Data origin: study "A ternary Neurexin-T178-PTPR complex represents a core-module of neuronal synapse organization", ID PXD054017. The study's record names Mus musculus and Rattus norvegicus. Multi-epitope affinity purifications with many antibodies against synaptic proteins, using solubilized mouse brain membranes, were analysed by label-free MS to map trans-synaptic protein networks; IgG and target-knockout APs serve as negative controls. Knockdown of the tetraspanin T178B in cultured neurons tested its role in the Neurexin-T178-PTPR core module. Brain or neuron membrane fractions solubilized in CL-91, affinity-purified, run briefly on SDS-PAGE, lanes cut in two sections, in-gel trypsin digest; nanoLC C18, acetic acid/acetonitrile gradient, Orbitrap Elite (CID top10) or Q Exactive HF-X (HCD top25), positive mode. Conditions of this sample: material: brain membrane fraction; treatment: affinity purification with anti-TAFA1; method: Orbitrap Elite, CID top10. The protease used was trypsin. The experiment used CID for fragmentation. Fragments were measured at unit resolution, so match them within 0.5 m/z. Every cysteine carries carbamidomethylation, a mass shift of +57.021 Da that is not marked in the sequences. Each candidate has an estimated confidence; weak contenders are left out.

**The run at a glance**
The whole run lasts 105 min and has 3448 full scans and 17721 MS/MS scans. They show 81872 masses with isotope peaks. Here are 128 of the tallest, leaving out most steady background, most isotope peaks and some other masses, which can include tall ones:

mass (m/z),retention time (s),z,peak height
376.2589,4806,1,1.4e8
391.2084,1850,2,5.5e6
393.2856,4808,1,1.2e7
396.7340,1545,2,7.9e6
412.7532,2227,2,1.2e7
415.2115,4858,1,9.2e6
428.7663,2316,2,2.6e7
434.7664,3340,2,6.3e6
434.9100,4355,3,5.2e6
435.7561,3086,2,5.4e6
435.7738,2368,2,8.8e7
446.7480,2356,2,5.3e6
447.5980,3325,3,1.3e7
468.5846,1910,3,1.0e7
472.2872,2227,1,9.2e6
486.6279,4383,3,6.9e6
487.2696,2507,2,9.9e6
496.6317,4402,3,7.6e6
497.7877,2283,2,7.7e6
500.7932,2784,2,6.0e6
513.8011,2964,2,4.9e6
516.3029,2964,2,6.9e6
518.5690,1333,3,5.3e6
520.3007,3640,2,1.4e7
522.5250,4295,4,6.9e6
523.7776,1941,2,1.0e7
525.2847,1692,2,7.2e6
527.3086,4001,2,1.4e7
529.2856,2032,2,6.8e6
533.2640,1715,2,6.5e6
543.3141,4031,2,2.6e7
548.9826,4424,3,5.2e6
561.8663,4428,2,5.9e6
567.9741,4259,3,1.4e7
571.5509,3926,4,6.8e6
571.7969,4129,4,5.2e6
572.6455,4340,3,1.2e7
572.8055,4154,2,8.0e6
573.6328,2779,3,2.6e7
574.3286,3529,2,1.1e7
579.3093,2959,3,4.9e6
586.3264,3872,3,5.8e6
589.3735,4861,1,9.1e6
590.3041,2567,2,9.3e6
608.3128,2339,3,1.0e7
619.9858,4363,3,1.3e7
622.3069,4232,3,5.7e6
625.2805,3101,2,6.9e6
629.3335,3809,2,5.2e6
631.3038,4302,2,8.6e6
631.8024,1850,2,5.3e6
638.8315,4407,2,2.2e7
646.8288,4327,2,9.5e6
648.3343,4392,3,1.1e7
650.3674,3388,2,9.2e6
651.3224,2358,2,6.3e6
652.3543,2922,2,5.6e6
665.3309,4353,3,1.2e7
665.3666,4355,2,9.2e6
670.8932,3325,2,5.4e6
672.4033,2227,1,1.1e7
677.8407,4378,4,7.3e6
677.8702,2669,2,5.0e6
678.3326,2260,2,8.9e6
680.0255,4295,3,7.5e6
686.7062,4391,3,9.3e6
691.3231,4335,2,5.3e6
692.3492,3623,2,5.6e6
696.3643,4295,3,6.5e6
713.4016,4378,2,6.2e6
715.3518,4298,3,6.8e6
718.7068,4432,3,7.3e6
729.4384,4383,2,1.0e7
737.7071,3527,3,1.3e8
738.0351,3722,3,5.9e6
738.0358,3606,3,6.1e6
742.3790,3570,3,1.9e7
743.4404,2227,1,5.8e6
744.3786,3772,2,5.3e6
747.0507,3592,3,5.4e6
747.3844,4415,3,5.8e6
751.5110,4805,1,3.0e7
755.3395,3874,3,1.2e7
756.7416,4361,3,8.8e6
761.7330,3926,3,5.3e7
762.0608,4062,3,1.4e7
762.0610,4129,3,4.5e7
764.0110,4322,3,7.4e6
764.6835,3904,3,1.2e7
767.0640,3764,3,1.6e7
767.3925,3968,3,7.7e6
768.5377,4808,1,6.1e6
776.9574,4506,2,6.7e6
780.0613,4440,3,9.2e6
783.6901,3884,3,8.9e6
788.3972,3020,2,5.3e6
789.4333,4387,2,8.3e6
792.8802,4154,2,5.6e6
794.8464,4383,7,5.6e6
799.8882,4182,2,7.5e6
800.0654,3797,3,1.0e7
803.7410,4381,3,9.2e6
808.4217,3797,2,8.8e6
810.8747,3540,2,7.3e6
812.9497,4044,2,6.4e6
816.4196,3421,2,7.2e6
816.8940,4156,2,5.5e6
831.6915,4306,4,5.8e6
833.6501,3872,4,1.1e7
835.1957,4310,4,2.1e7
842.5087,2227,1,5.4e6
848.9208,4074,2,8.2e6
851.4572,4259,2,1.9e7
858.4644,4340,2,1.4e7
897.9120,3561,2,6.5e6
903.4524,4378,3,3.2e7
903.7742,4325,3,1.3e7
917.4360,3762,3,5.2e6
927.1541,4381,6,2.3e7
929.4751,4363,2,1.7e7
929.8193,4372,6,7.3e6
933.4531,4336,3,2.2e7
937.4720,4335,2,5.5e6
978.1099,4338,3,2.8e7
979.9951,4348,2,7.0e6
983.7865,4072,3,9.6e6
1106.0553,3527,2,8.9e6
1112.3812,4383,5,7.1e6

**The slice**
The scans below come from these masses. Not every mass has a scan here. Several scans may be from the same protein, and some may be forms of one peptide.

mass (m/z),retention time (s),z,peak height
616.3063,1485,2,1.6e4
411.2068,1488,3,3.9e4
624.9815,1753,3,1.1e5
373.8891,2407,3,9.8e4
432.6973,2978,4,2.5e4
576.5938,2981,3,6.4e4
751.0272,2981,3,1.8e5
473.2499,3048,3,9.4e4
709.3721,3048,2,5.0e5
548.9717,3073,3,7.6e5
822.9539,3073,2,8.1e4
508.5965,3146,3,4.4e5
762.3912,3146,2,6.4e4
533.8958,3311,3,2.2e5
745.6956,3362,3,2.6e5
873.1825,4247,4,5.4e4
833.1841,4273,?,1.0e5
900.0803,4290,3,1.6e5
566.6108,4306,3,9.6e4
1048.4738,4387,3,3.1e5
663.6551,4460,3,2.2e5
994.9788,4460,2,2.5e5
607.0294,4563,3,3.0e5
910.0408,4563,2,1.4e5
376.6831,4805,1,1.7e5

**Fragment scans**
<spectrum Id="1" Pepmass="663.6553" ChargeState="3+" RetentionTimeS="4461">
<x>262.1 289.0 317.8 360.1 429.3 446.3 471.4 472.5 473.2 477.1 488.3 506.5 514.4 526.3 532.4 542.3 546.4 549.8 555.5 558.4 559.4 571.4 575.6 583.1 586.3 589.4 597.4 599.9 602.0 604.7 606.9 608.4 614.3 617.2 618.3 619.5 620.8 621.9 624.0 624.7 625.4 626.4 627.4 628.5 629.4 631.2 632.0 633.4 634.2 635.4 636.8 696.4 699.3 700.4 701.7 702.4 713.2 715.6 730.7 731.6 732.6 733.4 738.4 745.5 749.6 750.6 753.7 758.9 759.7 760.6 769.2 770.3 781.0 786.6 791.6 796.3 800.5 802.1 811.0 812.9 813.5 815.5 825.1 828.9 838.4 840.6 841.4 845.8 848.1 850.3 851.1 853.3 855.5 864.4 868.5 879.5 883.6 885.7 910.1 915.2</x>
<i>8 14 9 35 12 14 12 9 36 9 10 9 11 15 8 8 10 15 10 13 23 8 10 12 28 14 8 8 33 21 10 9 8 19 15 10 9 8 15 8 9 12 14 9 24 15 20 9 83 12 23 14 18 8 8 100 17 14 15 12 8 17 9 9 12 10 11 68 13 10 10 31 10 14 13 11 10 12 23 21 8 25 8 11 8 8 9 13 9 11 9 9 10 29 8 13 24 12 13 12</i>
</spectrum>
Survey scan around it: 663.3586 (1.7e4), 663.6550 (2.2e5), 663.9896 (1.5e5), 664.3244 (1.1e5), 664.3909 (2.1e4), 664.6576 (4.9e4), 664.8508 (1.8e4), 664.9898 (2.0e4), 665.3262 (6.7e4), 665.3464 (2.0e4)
ID: [+42.0106]-MDALIIPVTMEVPCDSR
Reliability: 0.99
Alternatives: none close
Ions assigned: 262.1 is y2, 634.2 is y5, 733.4 is y6, 597.4 is y10^2+, 702.4 is y12^2+, 758.9 is y13^2+, 815.5 is y14^2+, 289.0 is b2, 360.1 is b3, 473.2 is b4, 586.3 is b5, 699.3 is b6, 864.4 is b15^2+, 635.4 is y5 M+1, 700.4 is b6 M+1

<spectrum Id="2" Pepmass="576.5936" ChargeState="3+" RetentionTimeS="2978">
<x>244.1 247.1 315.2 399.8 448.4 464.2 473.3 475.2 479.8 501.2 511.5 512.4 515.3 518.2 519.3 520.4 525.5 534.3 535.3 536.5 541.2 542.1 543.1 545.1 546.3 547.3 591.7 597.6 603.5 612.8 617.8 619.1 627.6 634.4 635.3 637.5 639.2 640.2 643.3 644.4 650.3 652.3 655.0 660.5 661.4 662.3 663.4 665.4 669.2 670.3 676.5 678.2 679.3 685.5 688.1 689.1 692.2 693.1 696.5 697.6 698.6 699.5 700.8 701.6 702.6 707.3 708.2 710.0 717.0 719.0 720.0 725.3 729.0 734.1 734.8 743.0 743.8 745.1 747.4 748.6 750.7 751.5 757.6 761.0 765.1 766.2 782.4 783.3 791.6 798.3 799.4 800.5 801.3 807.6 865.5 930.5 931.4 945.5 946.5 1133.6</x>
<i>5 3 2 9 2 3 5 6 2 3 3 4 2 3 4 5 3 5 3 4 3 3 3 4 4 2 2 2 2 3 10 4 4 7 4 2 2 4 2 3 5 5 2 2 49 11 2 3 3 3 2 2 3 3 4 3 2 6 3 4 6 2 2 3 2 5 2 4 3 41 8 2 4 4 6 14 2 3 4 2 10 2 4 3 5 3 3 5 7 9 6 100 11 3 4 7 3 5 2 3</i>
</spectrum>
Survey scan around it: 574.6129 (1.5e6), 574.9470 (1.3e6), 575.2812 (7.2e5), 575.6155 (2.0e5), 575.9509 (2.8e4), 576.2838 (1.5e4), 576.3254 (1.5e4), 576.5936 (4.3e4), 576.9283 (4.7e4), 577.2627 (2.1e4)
ID: KYDSTGMFHWCAPK
Reliability: 0.99
Alternatives: none close
Ions assigned: 315.2 is y3, 475.2 is y4, 798.3 is y6, 399.8 is y6^2+, 945.5 is y7, 1133.6 is y9, 617.8 is y10^2+, 719.0 is y12^2+, 800.5 is y13^2+, 783.3 is b7, 930.5 is b8, 743.0 is b12^2+, 661.4 is y5 or y11^2+, 799.4 is y6 M+1, 931.4 is b8 M+1, 946.5 is y7 M+1

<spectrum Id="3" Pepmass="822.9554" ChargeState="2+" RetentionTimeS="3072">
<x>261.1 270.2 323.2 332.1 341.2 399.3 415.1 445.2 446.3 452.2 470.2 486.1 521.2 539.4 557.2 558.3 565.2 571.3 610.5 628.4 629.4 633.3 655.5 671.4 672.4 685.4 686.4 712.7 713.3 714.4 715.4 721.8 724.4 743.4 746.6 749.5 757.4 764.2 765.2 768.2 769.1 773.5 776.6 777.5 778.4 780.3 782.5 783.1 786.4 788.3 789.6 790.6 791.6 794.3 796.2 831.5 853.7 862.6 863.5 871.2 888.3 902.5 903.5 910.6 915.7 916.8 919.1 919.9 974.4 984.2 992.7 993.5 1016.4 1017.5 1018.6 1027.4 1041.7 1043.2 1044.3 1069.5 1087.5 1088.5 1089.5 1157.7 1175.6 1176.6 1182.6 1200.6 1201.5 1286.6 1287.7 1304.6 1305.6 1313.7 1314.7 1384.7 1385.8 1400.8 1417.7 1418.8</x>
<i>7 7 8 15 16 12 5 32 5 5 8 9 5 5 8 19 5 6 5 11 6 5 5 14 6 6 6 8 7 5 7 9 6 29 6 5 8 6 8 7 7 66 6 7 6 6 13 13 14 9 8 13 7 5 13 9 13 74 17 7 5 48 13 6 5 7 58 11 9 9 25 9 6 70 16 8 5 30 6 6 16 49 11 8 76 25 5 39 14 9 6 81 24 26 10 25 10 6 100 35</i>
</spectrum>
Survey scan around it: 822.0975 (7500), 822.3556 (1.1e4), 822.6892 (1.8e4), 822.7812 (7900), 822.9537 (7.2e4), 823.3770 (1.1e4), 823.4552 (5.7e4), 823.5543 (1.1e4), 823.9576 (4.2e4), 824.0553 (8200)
ID: VKIESADACLILANK
Reliability: 0.99
Alternatives: none close
Ions assigned: 261.1 is y2, 332.1 is y3, 445.2 is y4, 558.3 is y5, 671.4 is y6, 831.5 is y7, 902.5 is y8, 1017.5 is y9, 1088.5 is y10, 1175.6 is y11, 1304.6 is y12, 1417.7 is y13, 773.5 is y14^2+, 341.2 is b3, 470.2 is b4, 557.2 is b5, 628.4 is b6, 743.4 is b7, 974.4 is b9, 1087.5 is b10, 1200.6 is b11, 1313.7 is b12, 1384.7 is b13, 1286.6 is y12-18, 1400.8 is y13-17, 323.2 is b3-18, 539.4 is b5-18, 610.5 is b6-18, 1069.5 is b10-18, 1182.6 is b11-18, 715.4 is a7, 786.4 is a8, 446.3 is y4 M+1, 672.4 is y6 M+1, 903.5 is y8 M+1, 1018.6 is y9 M+1, 1089.5 is y10 M+1, 1176.6 is y11 M+1, 1201.5 is b11 M+1, 1287.7 is y12-18 M+1, 1305.6 is y12 M+1, 1314.7 is b12 M+1, 1385.8 is b13 M+1, 1418.8 is y13 M+1

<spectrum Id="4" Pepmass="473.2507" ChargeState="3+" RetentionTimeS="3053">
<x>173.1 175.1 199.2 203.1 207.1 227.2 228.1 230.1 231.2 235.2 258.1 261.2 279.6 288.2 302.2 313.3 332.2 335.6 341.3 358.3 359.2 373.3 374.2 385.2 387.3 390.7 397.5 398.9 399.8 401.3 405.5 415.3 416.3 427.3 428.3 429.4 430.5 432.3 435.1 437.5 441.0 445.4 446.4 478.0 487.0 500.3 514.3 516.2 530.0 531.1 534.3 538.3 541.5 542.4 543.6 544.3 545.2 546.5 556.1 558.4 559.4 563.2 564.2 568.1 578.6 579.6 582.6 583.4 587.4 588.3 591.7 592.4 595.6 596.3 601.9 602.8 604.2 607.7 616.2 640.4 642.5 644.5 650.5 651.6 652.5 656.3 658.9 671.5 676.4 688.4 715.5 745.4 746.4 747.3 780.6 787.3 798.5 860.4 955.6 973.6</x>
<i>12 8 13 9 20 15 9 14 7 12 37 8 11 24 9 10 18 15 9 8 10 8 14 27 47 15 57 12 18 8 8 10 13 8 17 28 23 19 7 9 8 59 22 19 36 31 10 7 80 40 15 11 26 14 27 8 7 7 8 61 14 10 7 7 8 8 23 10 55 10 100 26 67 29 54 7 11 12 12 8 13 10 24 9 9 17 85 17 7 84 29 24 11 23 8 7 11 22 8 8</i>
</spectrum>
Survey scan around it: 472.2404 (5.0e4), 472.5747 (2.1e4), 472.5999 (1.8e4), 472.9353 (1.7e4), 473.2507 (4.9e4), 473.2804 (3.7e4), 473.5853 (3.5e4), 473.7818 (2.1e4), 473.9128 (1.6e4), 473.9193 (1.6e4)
Against scan 3, this peptide measures about 227.17 Da lighter. Recurring here: that scan's y2, y3, y4, y5 and y6. Moved by the same mass: that scan's b6 to 401.3 (b4 here), b7 to 516.2 (b5 here), b9 to 747.3 (b7 here), b10 to 860.4 (b8 here), b11 to 973.6 (b9 here).
ID: IESADACLILANK
Reliability: 0.99
Alternatives: none close
Ions assigned: 261.2 is y2, 332.2 is y3, 445.4 is y4, 558.4 is y5, 671.5 is y6, 416.3 is y7^2+, 401.3 is b4, 516.2 is b5, 587.4 is b6, 747.3 is b7, 374.2 is b7^2+, 860.4 is b8, 973.6 is b9, 427.3 is y4-18, 428.3 is y4-17, 955.6 is b9-18, 302.2 is a3, 373.3 is a4, 579.6 is b11^2+ or y11-18^2+, 446.4 is y4 M+1, 559.4 is y5 M+1

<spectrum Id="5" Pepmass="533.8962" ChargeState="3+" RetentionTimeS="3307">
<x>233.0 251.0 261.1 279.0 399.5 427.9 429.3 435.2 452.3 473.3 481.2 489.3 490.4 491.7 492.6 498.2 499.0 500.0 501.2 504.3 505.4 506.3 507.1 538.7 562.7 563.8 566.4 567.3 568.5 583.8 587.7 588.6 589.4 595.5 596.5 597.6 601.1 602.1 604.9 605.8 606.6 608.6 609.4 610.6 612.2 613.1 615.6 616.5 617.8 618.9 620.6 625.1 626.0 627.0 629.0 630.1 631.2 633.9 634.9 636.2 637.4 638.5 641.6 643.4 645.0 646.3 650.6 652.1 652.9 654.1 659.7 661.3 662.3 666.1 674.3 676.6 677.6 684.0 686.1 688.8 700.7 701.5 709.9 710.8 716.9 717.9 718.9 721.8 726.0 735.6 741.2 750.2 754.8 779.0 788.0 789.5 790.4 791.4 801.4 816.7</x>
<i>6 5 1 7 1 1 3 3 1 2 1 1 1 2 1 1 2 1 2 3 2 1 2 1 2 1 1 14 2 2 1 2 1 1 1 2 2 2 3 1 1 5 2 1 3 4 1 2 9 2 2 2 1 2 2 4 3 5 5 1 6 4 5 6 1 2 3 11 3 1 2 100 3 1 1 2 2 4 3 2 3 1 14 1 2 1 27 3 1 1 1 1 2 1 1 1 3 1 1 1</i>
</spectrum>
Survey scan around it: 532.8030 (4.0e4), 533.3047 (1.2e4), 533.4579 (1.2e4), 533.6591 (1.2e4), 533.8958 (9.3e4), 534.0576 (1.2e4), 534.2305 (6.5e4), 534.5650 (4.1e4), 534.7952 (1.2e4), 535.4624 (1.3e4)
ID: YDSTGMFHWCAPK
Reliability: 0.99
Alternatives: none close
Ions assigned: 661.3 is y5, 567.3 is y9^2+, 617.8 is y10^2+, 718.9 is y12^2+, 279.0 is b2, 709.9 is y12-18^2+, 251.0 is a2, 662.3 is y5 M+1

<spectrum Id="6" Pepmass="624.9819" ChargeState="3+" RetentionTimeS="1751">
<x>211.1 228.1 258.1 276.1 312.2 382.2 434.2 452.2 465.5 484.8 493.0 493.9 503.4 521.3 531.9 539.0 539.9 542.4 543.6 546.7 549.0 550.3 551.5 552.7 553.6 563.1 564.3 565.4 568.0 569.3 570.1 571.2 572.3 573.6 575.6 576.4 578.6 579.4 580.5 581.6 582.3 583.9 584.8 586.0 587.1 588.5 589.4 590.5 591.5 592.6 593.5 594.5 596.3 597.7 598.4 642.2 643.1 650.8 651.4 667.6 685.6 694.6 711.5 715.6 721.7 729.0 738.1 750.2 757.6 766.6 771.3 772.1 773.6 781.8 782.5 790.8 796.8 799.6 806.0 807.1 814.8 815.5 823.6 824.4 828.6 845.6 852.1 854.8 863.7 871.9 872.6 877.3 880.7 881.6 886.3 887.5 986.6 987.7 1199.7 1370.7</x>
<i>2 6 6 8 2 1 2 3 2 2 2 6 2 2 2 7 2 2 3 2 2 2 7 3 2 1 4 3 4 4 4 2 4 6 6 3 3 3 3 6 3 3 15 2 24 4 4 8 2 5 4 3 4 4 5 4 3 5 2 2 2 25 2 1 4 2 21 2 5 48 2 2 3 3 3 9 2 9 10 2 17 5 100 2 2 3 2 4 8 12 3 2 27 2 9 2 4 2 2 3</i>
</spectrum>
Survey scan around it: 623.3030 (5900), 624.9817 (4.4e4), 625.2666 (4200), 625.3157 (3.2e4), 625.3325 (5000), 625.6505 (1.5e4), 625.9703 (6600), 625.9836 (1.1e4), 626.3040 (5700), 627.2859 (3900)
ID: INNGSSQADGTLKPVDEK
Reliability: 0.99
Alternatives: none close
Ions assigned: 276.1 is y2, 986.6 is y9, 493.9 is y9^2+, 694.6 is y13^2+, 738.1 is y14^2+, 766.6 is y15^2+, 823.6 is y16^2+, 880.7 is y17^2+, 228.1 is b2, 799.6 is b16^2+, 258.1 is y2-18, 569.3 is y5-18, 587.1 is y5 or y11^2+, 790.8 is b16-18^2+ or b16-17^2+, 814.8 is y16-18^2+ or y16-17^2+, 871.9 is y17-17^2+ or y17-18^2+, 987.7 is y9 M+1

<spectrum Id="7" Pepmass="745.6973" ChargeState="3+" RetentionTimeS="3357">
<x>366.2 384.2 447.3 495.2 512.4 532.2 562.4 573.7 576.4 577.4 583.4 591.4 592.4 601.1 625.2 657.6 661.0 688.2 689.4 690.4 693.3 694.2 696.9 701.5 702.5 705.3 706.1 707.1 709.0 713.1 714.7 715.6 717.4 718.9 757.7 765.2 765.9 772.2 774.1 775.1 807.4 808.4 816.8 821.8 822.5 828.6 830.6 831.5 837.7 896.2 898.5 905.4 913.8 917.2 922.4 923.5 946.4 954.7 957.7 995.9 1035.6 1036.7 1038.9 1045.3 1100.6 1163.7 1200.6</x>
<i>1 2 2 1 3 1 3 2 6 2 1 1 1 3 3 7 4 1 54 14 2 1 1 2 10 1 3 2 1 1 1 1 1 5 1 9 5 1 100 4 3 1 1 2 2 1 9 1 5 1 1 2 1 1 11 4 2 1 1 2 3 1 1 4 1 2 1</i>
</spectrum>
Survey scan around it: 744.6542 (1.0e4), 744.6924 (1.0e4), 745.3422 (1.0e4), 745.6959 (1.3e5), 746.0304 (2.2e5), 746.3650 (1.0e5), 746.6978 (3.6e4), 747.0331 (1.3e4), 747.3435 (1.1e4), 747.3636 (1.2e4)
ID: HDPLLIPGNDQIDNMDSNVK
Reliability: 0.99
Alternatives: none close
Ions assigned: 447.3 is y4, 562.4 is y5, 693.3 is y6, 807.4 is y7, 922.4 is y8, 1035.6 is y9, 774.1 is y14^2+, 830.6 is y15^2+, 576.4 is b5, 689.4 is b6, 601.1 is b11^2+, 657.6 is b12^2+, 837.7 is b15^2+, 1045.3 is b19^2+, 706.1 is b13-18^2+, 765.2 is y14-18^2+ or y14-17^2+, 577.4 is b5 M+1, 690.4 is b6 M+1, 694.2 is y6 M+1, 808.4 is y7 M+1, 923.5 is y8 M+1, 1036.7 is y9 M+1

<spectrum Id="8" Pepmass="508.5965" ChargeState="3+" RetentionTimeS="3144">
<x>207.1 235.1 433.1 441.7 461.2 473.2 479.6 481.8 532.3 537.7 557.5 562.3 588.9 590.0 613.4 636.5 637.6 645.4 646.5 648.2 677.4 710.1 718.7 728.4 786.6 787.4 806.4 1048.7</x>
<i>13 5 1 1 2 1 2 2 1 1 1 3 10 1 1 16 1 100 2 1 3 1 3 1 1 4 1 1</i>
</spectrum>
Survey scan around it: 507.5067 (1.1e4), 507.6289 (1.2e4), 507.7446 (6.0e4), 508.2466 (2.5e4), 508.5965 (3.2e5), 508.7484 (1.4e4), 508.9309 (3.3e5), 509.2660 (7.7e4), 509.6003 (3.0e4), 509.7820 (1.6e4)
ID: SFIKIEEDTWQK
Reliability: 0.99
Alternatives: none close
Ions assigned: 461.2 is y3, 562.3 is y4, 677.4 is y5, 806.4 is y6, 588.9 is y9^2+, 645.4 is y10^2+, 235.1 is b2, 481.8 is b8^2+, 636.5 is y10-18^2+, 207.1 is a2

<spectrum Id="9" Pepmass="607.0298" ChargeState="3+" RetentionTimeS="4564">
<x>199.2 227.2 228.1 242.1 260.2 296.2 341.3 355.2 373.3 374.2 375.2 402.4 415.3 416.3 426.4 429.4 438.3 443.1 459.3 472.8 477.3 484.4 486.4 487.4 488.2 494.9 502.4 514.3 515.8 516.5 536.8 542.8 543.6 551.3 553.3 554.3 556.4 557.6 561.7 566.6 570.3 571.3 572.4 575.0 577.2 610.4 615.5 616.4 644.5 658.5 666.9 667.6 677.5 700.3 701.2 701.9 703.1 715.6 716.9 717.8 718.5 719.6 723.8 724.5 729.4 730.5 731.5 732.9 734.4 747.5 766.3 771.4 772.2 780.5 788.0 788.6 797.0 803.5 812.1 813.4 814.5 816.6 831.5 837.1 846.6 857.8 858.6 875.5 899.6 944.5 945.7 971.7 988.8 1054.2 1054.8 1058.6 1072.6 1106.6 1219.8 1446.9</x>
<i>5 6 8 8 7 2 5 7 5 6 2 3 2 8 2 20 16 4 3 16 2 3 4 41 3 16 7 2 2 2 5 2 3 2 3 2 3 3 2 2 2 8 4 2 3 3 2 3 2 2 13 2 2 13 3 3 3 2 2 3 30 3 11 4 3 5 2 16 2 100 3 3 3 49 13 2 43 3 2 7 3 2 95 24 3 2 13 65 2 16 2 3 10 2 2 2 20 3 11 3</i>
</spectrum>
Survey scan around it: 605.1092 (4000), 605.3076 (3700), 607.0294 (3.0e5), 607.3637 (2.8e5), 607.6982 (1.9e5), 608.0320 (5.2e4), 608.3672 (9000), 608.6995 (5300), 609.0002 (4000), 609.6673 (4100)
ID: LIQFSEILQFLNILK
Reliability: 0.99
Alternatives: none close
Ions assigned: 260.2 is y2, 373.3 is y3, 487.4 is y4, 747.5 is y6, 374.2 is y6^2+, 875.5 is y7, 438.3 is y7^2+, 988.8 is y8, 494.9 is y8^2+, 732.9 is y12^2+, 797.0 is y13^2+, 227.2 is b2, 502.4 is b4, 718.5 is b6, 831.5 is b7, 416.3 is b7^2+, 944.5 is b8, 472.8 is b8^2+, 1072.6 is b9, 536.8 is b9^2+, 1219.8 is b10, 610.4 is b10^2+, 666.9 is b11^2+, 780.5 is b13^2+, 837.1 is b14^2+, 242.1 is y2-18, 730.5 is y6-17, 788.0 is y13-18^2+, 700.3 is b6-18, 199.2 is a2, 723.8 is b12^2+ or y12-18^2+, 488.2 is y4 M+1, 701.2 is b6-18 M+1, 719.6 is b6 M+1, 731.5 is y6-17 M+1, 945.7 is b8 M+1

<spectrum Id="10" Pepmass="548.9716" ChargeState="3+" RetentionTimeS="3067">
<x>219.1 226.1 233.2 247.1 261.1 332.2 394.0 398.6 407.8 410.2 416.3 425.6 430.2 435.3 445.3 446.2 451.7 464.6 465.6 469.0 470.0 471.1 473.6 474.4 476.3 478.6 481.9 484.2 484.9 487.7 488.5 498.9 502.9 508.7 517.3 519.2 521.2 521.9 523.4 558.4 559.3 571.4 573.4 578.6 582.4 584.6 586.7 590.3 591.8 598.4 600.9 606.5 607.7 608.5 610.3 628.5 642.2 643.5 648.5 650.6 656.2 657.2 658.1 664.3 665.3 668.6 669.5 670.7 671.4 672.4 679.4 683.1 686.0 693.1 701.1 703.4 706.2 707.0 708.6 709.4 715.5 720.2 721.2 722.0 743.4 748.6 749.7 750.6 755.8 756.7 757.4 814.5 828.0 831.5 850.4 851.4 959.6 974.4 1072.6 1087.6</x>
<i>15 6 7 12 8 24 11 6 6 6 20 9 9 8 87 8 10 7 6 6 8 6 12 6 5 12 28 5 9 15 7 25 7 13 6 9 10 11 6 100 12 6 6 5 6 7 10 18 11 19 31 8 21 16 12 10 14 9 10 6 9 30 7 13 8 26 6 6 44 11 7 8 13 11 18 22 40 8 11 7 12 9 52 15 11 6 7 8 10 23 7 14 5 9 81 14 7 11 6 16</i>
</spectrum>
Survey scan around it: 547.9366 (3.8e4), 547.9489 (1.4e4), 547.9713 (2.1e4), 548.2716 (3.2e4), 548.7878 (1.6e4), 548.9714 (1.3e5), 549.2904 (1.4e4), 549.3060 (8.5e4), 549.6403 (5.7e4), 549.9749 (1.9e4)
Same neutral mass as scan 3, in a different charge state and at about the same time. Shared peaks include scan 3's b9, b10, y2, y3, y4, y5, y6 and y7.
ID: VKIESADACLILANK
Reliability: 0.99
Alternatives: none close
Ions assigned: 261.1 is y2, 332.2 is y3, 445.3 is y4, 558.4 is y5, 671.4 is y6, 831.5 is y7, 416.3 is y7^2+, 451.7 is y8^2+, 628.5 is b6, 743.4 is b7, 814.5 is b8, 974.4 is b9, 487.7 is b9^2+, 1087.6 is b10, 600.9 is b11^2+, 693.1 is b13^2+, 446.2 is y4 M+1, 559.3 is y5 M+1, 672.4 is y6 M+1

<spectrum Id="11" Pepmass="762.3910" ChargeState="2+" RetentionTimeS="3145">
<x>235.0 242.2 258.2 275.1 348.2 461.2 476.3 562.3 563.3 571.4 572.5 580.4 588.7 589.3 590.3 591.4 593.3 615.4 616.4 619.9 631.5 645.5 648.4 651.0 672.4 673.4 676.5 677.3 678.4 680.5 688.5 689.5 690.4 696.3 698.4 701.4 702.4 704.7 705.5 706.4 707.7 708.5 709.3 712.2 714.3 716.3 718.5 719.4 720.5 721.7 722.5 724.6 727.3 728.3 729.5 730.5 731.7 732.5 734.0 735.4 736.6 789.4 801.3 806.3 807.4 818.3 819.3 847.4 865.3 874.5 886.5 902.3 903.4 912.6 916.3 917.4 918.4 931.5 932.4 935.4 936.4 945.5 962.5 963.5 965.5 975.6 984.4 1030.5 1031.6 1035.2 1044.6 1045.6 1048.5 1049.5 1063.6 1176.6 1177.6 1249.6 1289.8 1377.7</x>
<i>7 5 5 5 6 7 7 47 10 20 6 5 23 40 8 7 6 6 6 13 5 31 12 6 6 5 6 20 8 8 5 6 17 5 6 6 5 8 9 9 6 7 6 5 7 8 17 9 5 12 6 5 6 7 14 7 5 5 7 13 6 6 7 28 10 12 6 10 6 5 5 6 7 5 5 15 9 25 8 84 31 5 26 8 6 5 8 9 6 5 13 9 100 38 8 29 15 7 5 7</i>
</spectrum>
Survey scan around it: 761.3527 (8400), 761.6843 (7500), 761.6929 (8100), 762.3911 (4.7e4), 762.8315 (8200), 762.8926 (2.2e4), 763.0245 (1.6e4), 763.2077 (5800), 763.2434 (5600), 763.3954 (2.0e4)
The same neutral mass as scan 8, at another charge and at about the same time. Recurring here: that scan's b2, y3, y4, y5, y6 and y10^2+.
ID: SFIKIEEDTWQK
Reliability: 0.99
Alternatives: none close
Ions assigned: 275.1 is y2, 461.2 is y3, 562.3 is y4, 677.3 is y5, 806.3 is y6, 935.4 is y7, 1048.5 is y8, 1176.6 is y9, 1289.8 is y10, 645.5 is y10^2+, 235.0 is b2, 348.2 is b3, 476.3 is b4, 589.3 is b5, 718.5 is b6, 847.4 is b7, 962.5 is b8, 1063.6 is b9, 1249.6 is b10, 1377.7 is b11, 258.2 is y2-17, 789.4 is y6-17, 917.4 is y7-18, 1030.5 is y8-18, 571.4 is b5-18, 701.4 is b6-17, 945.5 is b8-17, 690.4 is a6, 563.3 is y4 M+1, 572.5 is b5-18 M+1, 590.3 is b5 M+1, 678.4 is y5 M+1, 719.4 is b6 M+1, 807.4 is y6 M+1, 918.4 is y7-18 M+1, 936.4 is y7 M+1, 963.5 is b8 M+1, 1031.6 is y8-18 M+1, 1049.5 is y8 M+1, 1177.6 is y9 M+1

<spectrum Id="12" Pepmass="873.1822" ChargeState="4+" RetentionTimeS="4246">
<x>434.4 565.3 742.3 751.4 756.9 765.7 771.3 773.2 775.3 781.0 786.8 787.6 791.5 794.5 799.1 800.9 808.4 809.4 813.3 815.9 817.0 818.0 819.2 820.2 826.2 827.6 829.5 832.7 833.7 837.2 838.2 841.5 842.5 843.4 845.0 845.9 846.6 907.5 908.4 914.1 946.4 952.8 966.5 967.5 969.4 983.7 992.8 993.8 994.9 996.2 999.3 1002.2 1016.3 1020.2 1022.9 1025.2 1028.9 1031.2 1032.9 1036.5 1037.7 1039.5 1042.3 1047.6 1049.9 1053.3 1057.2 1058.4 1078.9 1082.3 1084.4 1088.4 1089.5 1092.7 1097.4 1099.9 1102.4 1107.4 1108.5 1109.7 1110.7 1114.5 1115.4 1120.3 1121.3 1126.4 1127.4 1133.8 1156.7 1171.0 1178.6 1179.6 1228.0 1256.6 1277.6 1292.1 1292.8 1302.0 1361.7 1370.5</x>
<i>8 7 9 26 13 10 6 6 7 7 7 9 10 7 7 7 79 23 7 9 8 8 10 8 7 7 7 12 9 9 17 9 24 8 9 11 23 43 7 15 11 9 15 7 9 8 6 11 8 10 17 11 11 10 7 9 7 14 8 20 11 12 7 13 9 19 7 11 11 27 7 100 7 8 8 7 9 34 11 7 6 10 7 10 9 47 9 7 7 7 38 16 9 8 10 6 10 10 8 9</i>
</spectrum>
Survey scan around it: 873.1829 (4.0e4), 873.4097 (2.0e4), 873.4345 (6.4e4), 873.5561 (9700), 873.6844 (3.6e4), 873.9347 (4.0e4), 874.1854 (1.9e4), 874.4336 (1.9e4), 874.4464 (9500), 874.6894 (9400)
ID: INN[+0.9840]GSSQADGTLKPVDEKEEVVAAEVGWMTSVK
Reliability: 0.70
Alternatives: IN[+0.9840]NGSSQADGTLKPVDEKEEVVAAEVGWMTSVK - 0.15; INNGSSQ[+0.9840]ADGTLKPVDEKEEVVAAEVGWMTSVK - 0.05
The fragments leave the site open.
Ions assigned for the leading candidate: 434.4 is y4, 565.3 is y5, 751.4 is y6, 808.4 is y7, 907.5 is y8, 1036.5 is y9, 1178.6 is y11, 1277.6 is y12, 946.4 is y17^2+, 1302.0 is y24^2+, 1088.4 is y31^3+, 1126.4 is y32^3+, 1156.7 is b22^2+, 1292.1 is b25^2+, 1370.5 is b27^2+, 1107.4 is y10 or b21^2+, 809.4 is y7 M+1, 908.4 is y8 M+1, 1037.7 is y9 M+1, 1179.6 is y11 M+1

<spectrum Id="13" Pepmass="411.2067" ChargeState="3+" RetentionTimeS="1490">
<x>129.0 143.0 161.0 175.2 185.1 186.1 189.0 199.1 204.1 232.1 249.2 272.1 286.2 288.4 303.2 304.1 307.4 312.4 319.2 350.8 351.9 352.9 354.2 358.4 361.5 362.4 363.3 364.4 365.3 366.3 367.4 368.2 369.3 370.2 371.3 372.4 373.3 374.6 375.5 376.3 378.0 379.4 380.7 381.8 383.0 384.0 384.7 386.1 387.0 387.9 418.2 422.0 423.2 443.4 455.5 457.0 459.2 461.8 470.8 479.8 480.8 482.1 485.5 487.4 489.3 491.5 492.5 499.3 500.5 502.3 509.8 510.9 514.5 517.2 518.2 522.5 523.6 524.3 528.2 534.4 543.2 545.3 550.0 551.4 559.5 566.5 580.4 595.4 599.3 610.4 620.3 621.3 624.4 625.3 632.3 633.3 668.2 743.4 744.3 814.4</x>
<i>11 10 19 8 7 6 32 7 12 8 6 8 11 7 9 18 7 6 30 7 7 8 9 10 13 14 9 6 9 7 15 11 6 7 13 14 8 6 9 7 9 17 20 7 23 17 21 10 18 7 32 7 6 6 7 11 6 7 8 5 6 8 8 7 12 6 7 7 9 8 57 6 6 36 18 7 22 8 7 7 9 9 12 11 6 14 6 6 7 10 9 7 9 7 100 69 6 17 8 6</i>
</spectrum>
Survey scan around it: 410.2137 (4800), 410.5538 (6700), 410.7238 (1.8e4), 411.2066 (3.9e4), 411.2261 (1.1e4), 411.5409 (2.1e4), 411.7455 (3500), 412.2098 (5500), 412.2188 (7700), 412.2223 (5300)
ID: KYGGSYSAVSGR
Reliability: 0.90
Alternatives: none close
Ions assigned: 232.1 is y2, 319.2 is y3, 418.2 is y4, 489.3 is y5, 370.2 is y7^2+, 743.4 is b7, 372.4 is b7^2+, 814.4 is b8, 744.3 is b7 M+1

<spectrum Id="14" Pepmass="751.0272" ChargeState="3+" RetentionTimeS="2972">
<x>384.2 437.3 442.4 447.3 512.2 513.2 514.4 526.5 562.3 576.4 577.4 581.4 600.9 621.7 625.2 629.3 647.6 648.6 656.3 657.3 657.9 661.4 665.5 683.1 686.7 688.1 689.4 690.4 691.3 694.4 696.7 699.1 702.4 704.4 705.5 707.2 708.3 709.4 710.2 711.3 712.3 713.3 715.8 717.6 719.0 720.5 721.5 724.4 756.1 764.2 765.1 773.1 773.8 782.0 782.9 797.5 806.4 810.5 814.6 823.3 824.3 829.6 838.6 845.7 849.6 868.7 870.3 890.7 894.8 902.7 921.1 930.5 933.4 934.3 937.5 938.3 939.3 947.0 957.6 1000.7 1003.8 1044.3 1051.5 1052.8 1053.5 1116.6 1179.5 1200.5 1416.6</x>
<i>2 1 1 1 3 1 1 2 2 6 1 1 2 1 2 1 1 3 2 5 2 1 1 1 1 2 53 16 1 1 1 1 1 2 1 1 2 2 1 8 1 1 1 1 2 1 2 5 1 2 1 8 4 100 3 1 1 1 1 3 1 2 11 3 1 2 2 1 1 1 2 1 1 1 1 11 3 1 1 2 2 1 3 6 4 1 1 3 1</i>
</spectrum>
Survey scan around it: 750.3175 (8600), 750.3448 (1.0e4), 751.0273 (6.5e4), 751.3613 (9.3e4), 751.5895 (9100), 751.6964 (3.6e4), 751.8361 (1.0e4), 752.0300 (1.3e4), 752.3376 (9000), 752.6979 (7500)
Relative to scan 7, this peptide measures about 15.99 Da heavier. Recurring here: that scan's b5, b6, b11^2+ and b12^2+. Shifted by that mass, divided by the ion's charge: scan 7's y7 to 823.3, y8 to 938.3, y9 to 1051.5, y14^2+ to 782.0, y15^2+ to 838.6.
ID: HDPLLIPGNDQIDNM[+15.9949]DSNVK
Reliability: 0.99
Alternatives: none close
Ions assigned: 823.3 is y7, 938.3 is y8, 1051.5 is y9, 526.5 is y9^2+, 782.0 is y14^2+, 838.6 is y15^2+, 576.4 is b5, 689.4 is b6, 1200.5 is b11, 600.9 is b11^2+, 657.3 is b12^2+, 724.4 is y13-18^2+, 577.4 is b5 M+1, 690.4 is b6 M+1, 824.3 is y7 M+1, 939.3 is y8 M+1

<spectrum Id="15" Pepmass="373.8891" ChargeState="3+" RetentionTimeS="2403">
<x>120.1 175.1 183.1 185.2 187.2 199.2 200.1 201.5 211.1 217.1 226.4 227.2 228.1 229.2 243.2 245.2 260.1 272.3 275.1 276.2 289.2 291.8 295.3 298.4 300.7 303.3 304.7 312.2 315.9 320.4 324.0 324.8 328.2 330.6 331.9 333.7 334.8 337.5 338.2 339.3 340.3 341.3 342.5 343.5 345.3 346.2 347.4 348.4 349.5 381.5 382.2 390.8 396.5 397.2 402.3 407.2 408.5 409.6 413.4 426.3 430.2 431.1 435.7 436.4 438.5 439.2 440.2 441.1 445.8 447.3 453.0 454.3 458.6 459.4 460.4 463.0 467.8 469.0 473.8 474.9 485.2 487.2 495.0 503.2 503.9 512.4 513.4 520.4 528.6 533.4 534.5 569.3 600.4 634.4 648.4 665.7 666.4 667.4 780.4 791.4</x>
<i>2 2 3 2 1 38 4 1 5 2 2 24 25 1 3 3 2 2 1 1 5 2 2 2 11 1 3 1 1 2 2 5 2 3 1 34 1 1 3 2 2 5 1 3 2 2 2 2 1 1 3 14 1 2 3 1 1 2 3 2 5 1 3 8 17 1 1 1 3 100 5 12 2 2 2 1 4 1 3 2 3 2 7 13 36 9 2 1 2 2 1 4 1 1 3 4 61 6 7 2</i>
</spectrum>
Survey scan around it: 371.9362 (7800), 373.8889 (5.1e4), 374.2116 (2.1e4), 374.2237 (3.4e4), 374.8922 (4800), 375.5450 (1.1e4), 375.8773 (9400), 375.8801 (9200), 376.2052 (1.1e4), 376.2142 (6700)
ID: ILINPGN[+0.9840]HLK
Reliability: 0.99
Alternatives: none close
Ions assigned: 512.4 is y4, 569.3 is y5, 666.4 is y6, 333.7 is y6^2+, 780.4 is y7, 390.8 is y7^2+, 447.3 is y8^2+, 503.9 is y9^2+, 227.2 is b2, 340.3 is b3, 454.3 is b4, 228.1 is b4^2+, 304.7 is b6^2+, 487.2 is b9^2+, 243.2 is y2-17, 436.4 is b4-18, 199.2 is a2, 513.4 is y4 M+1, 667.4 is y6 M+1

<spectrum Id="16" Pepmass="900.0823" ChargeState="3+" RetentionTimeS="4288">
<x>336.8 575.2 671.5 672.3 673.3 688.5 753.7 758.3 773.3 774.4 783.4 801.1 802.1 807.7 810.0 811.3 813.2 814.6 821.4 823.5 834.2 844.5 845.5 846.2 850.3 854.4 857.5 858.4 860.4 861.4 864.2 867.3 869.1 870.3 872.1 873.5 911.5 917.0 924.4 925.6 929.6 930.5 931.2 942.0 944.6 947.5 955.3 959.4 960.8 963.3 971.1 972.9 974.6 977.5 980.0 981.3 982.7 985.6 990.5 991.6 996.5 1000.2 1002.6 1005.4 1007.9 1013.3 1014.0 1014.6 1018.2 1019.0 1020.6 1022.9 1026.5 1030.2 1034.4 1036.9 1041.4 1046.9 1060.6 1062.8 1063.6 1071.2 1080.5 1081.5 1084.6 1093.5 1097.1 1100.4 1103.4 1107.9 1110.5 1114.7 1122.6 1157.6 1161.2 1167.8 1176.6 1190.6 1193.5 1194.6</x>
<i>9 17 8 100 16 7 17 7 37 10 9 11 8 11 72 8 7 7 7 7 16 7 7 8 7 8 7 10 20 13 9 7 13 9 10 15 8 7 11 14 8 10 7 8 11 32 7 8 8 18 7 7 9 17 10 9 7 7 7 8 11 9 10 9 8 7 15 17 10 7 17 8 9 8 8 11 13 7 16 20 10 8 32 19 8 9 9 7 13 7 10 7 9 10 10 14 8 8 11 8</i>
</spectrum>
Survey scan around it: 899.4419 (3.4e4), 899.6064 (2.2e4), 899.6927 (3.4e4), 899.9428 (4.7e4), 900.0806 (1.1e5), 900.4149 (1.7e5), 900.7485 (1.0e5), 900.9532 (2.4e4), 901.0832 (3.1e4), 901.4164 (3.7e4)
ID: SMQFDDSIGVLQANSQGFTPPGMDR
Reliability: 0.90
Alternatives: none close
Ions assigned: 575.2 is y5, 672.3 is y6, 336.8 is y6^2+, 773.3 is y7, 977.5 is y9, 810.0 is y15^2+, 944.6 is y18^2+, 811.3 is b7, 924.4 is b8, 981.3 is b9, 1080.5 is b10, 1193.5 is b11, 1014.0 is b19^2+, 959.4 is y9-18, 1176.6 is y22^2+ or b11-17, 673.3 is y6 M+1, 774.4 is y7 M+1, 1081.5 is b10 M+1, 1194.6 is b11 M+1

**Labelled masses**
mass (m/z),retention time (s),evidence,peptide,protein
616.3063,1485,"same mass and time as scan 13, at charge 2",KYGGSYSAVSGR,Kcnma1
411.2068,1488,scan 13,KYGGSYSAVSGR,Kcnma1
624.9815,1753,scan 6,INNGSSQADGTLKPVDEK,Kcnma1
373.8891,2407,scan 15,ILINPGN[+0.9840]HLK,Kcnma1
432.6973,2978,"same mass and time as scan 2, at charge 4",KYDSTGMFHWCAPK,Kcnma1
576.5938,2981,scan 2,KYDSTGMFHWCAPK,Kcnma1
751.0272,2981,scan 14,HDPLLIPGNDQIDNM[+15.9949]DSNVK,Kcnma1
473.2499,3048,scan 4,IESADACLILANK,Kcnma1
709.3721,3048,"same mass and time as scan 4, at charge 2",IESADACLILANK,Kcnma1
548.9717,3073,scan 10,VKIESADACLILANK,Kcnma1
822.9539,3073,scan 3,VKIESADACLILANK,Kcnma1
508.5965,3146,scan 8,SFIKIEEDTWQK,Kcnma1
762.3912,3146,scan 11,SFIKIEEDTWQK,Kcnma1
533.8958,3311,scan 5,YDSTGMFHWCAPK,Kcnma1
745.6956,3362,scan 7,HDPLLIPGNDQIDNMDSNVK,Kcnma1
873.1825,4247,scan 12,INN[+0.9840]GSSQADGTLKPVDEKEEVVAAEVGWMTSVK (site uncertain),Kcnma1
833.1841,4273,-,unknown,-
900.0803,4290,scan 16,SMQFDDSIGVLQANSQGFTPPGMDR,Kcnma1
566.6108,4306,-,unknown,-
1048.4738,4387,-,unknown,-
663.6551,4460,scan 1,[+42.0106]-MDALIIPVTMEVPCDSR,Kcnma1
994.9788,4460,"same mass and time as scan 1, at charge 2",[+42.0106]-MDALIIPVTMEVPCDSR,Kcnma1
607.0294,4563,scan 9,LIQFSEILQFLNILK,Kcnma1
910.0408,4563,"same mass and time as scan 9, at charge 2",LIQFSEILQFLNILK,Kcnma1
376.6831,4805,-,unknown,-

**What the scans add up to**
- Scans 1, 2, 3, 4, 5, 6, 7, 8, 9, 10, 11, 12, 13, 14, 15 and 16: 13 peptides of Calcium-activated potassium channel subunit alpha-1 (Kcnma1, Q08460). These scans cover residues 66-82, 131-163, 279-293, 396-407, 479-493, 580-591, 648-657, 734-767 and 898-922 of its 1209 residues.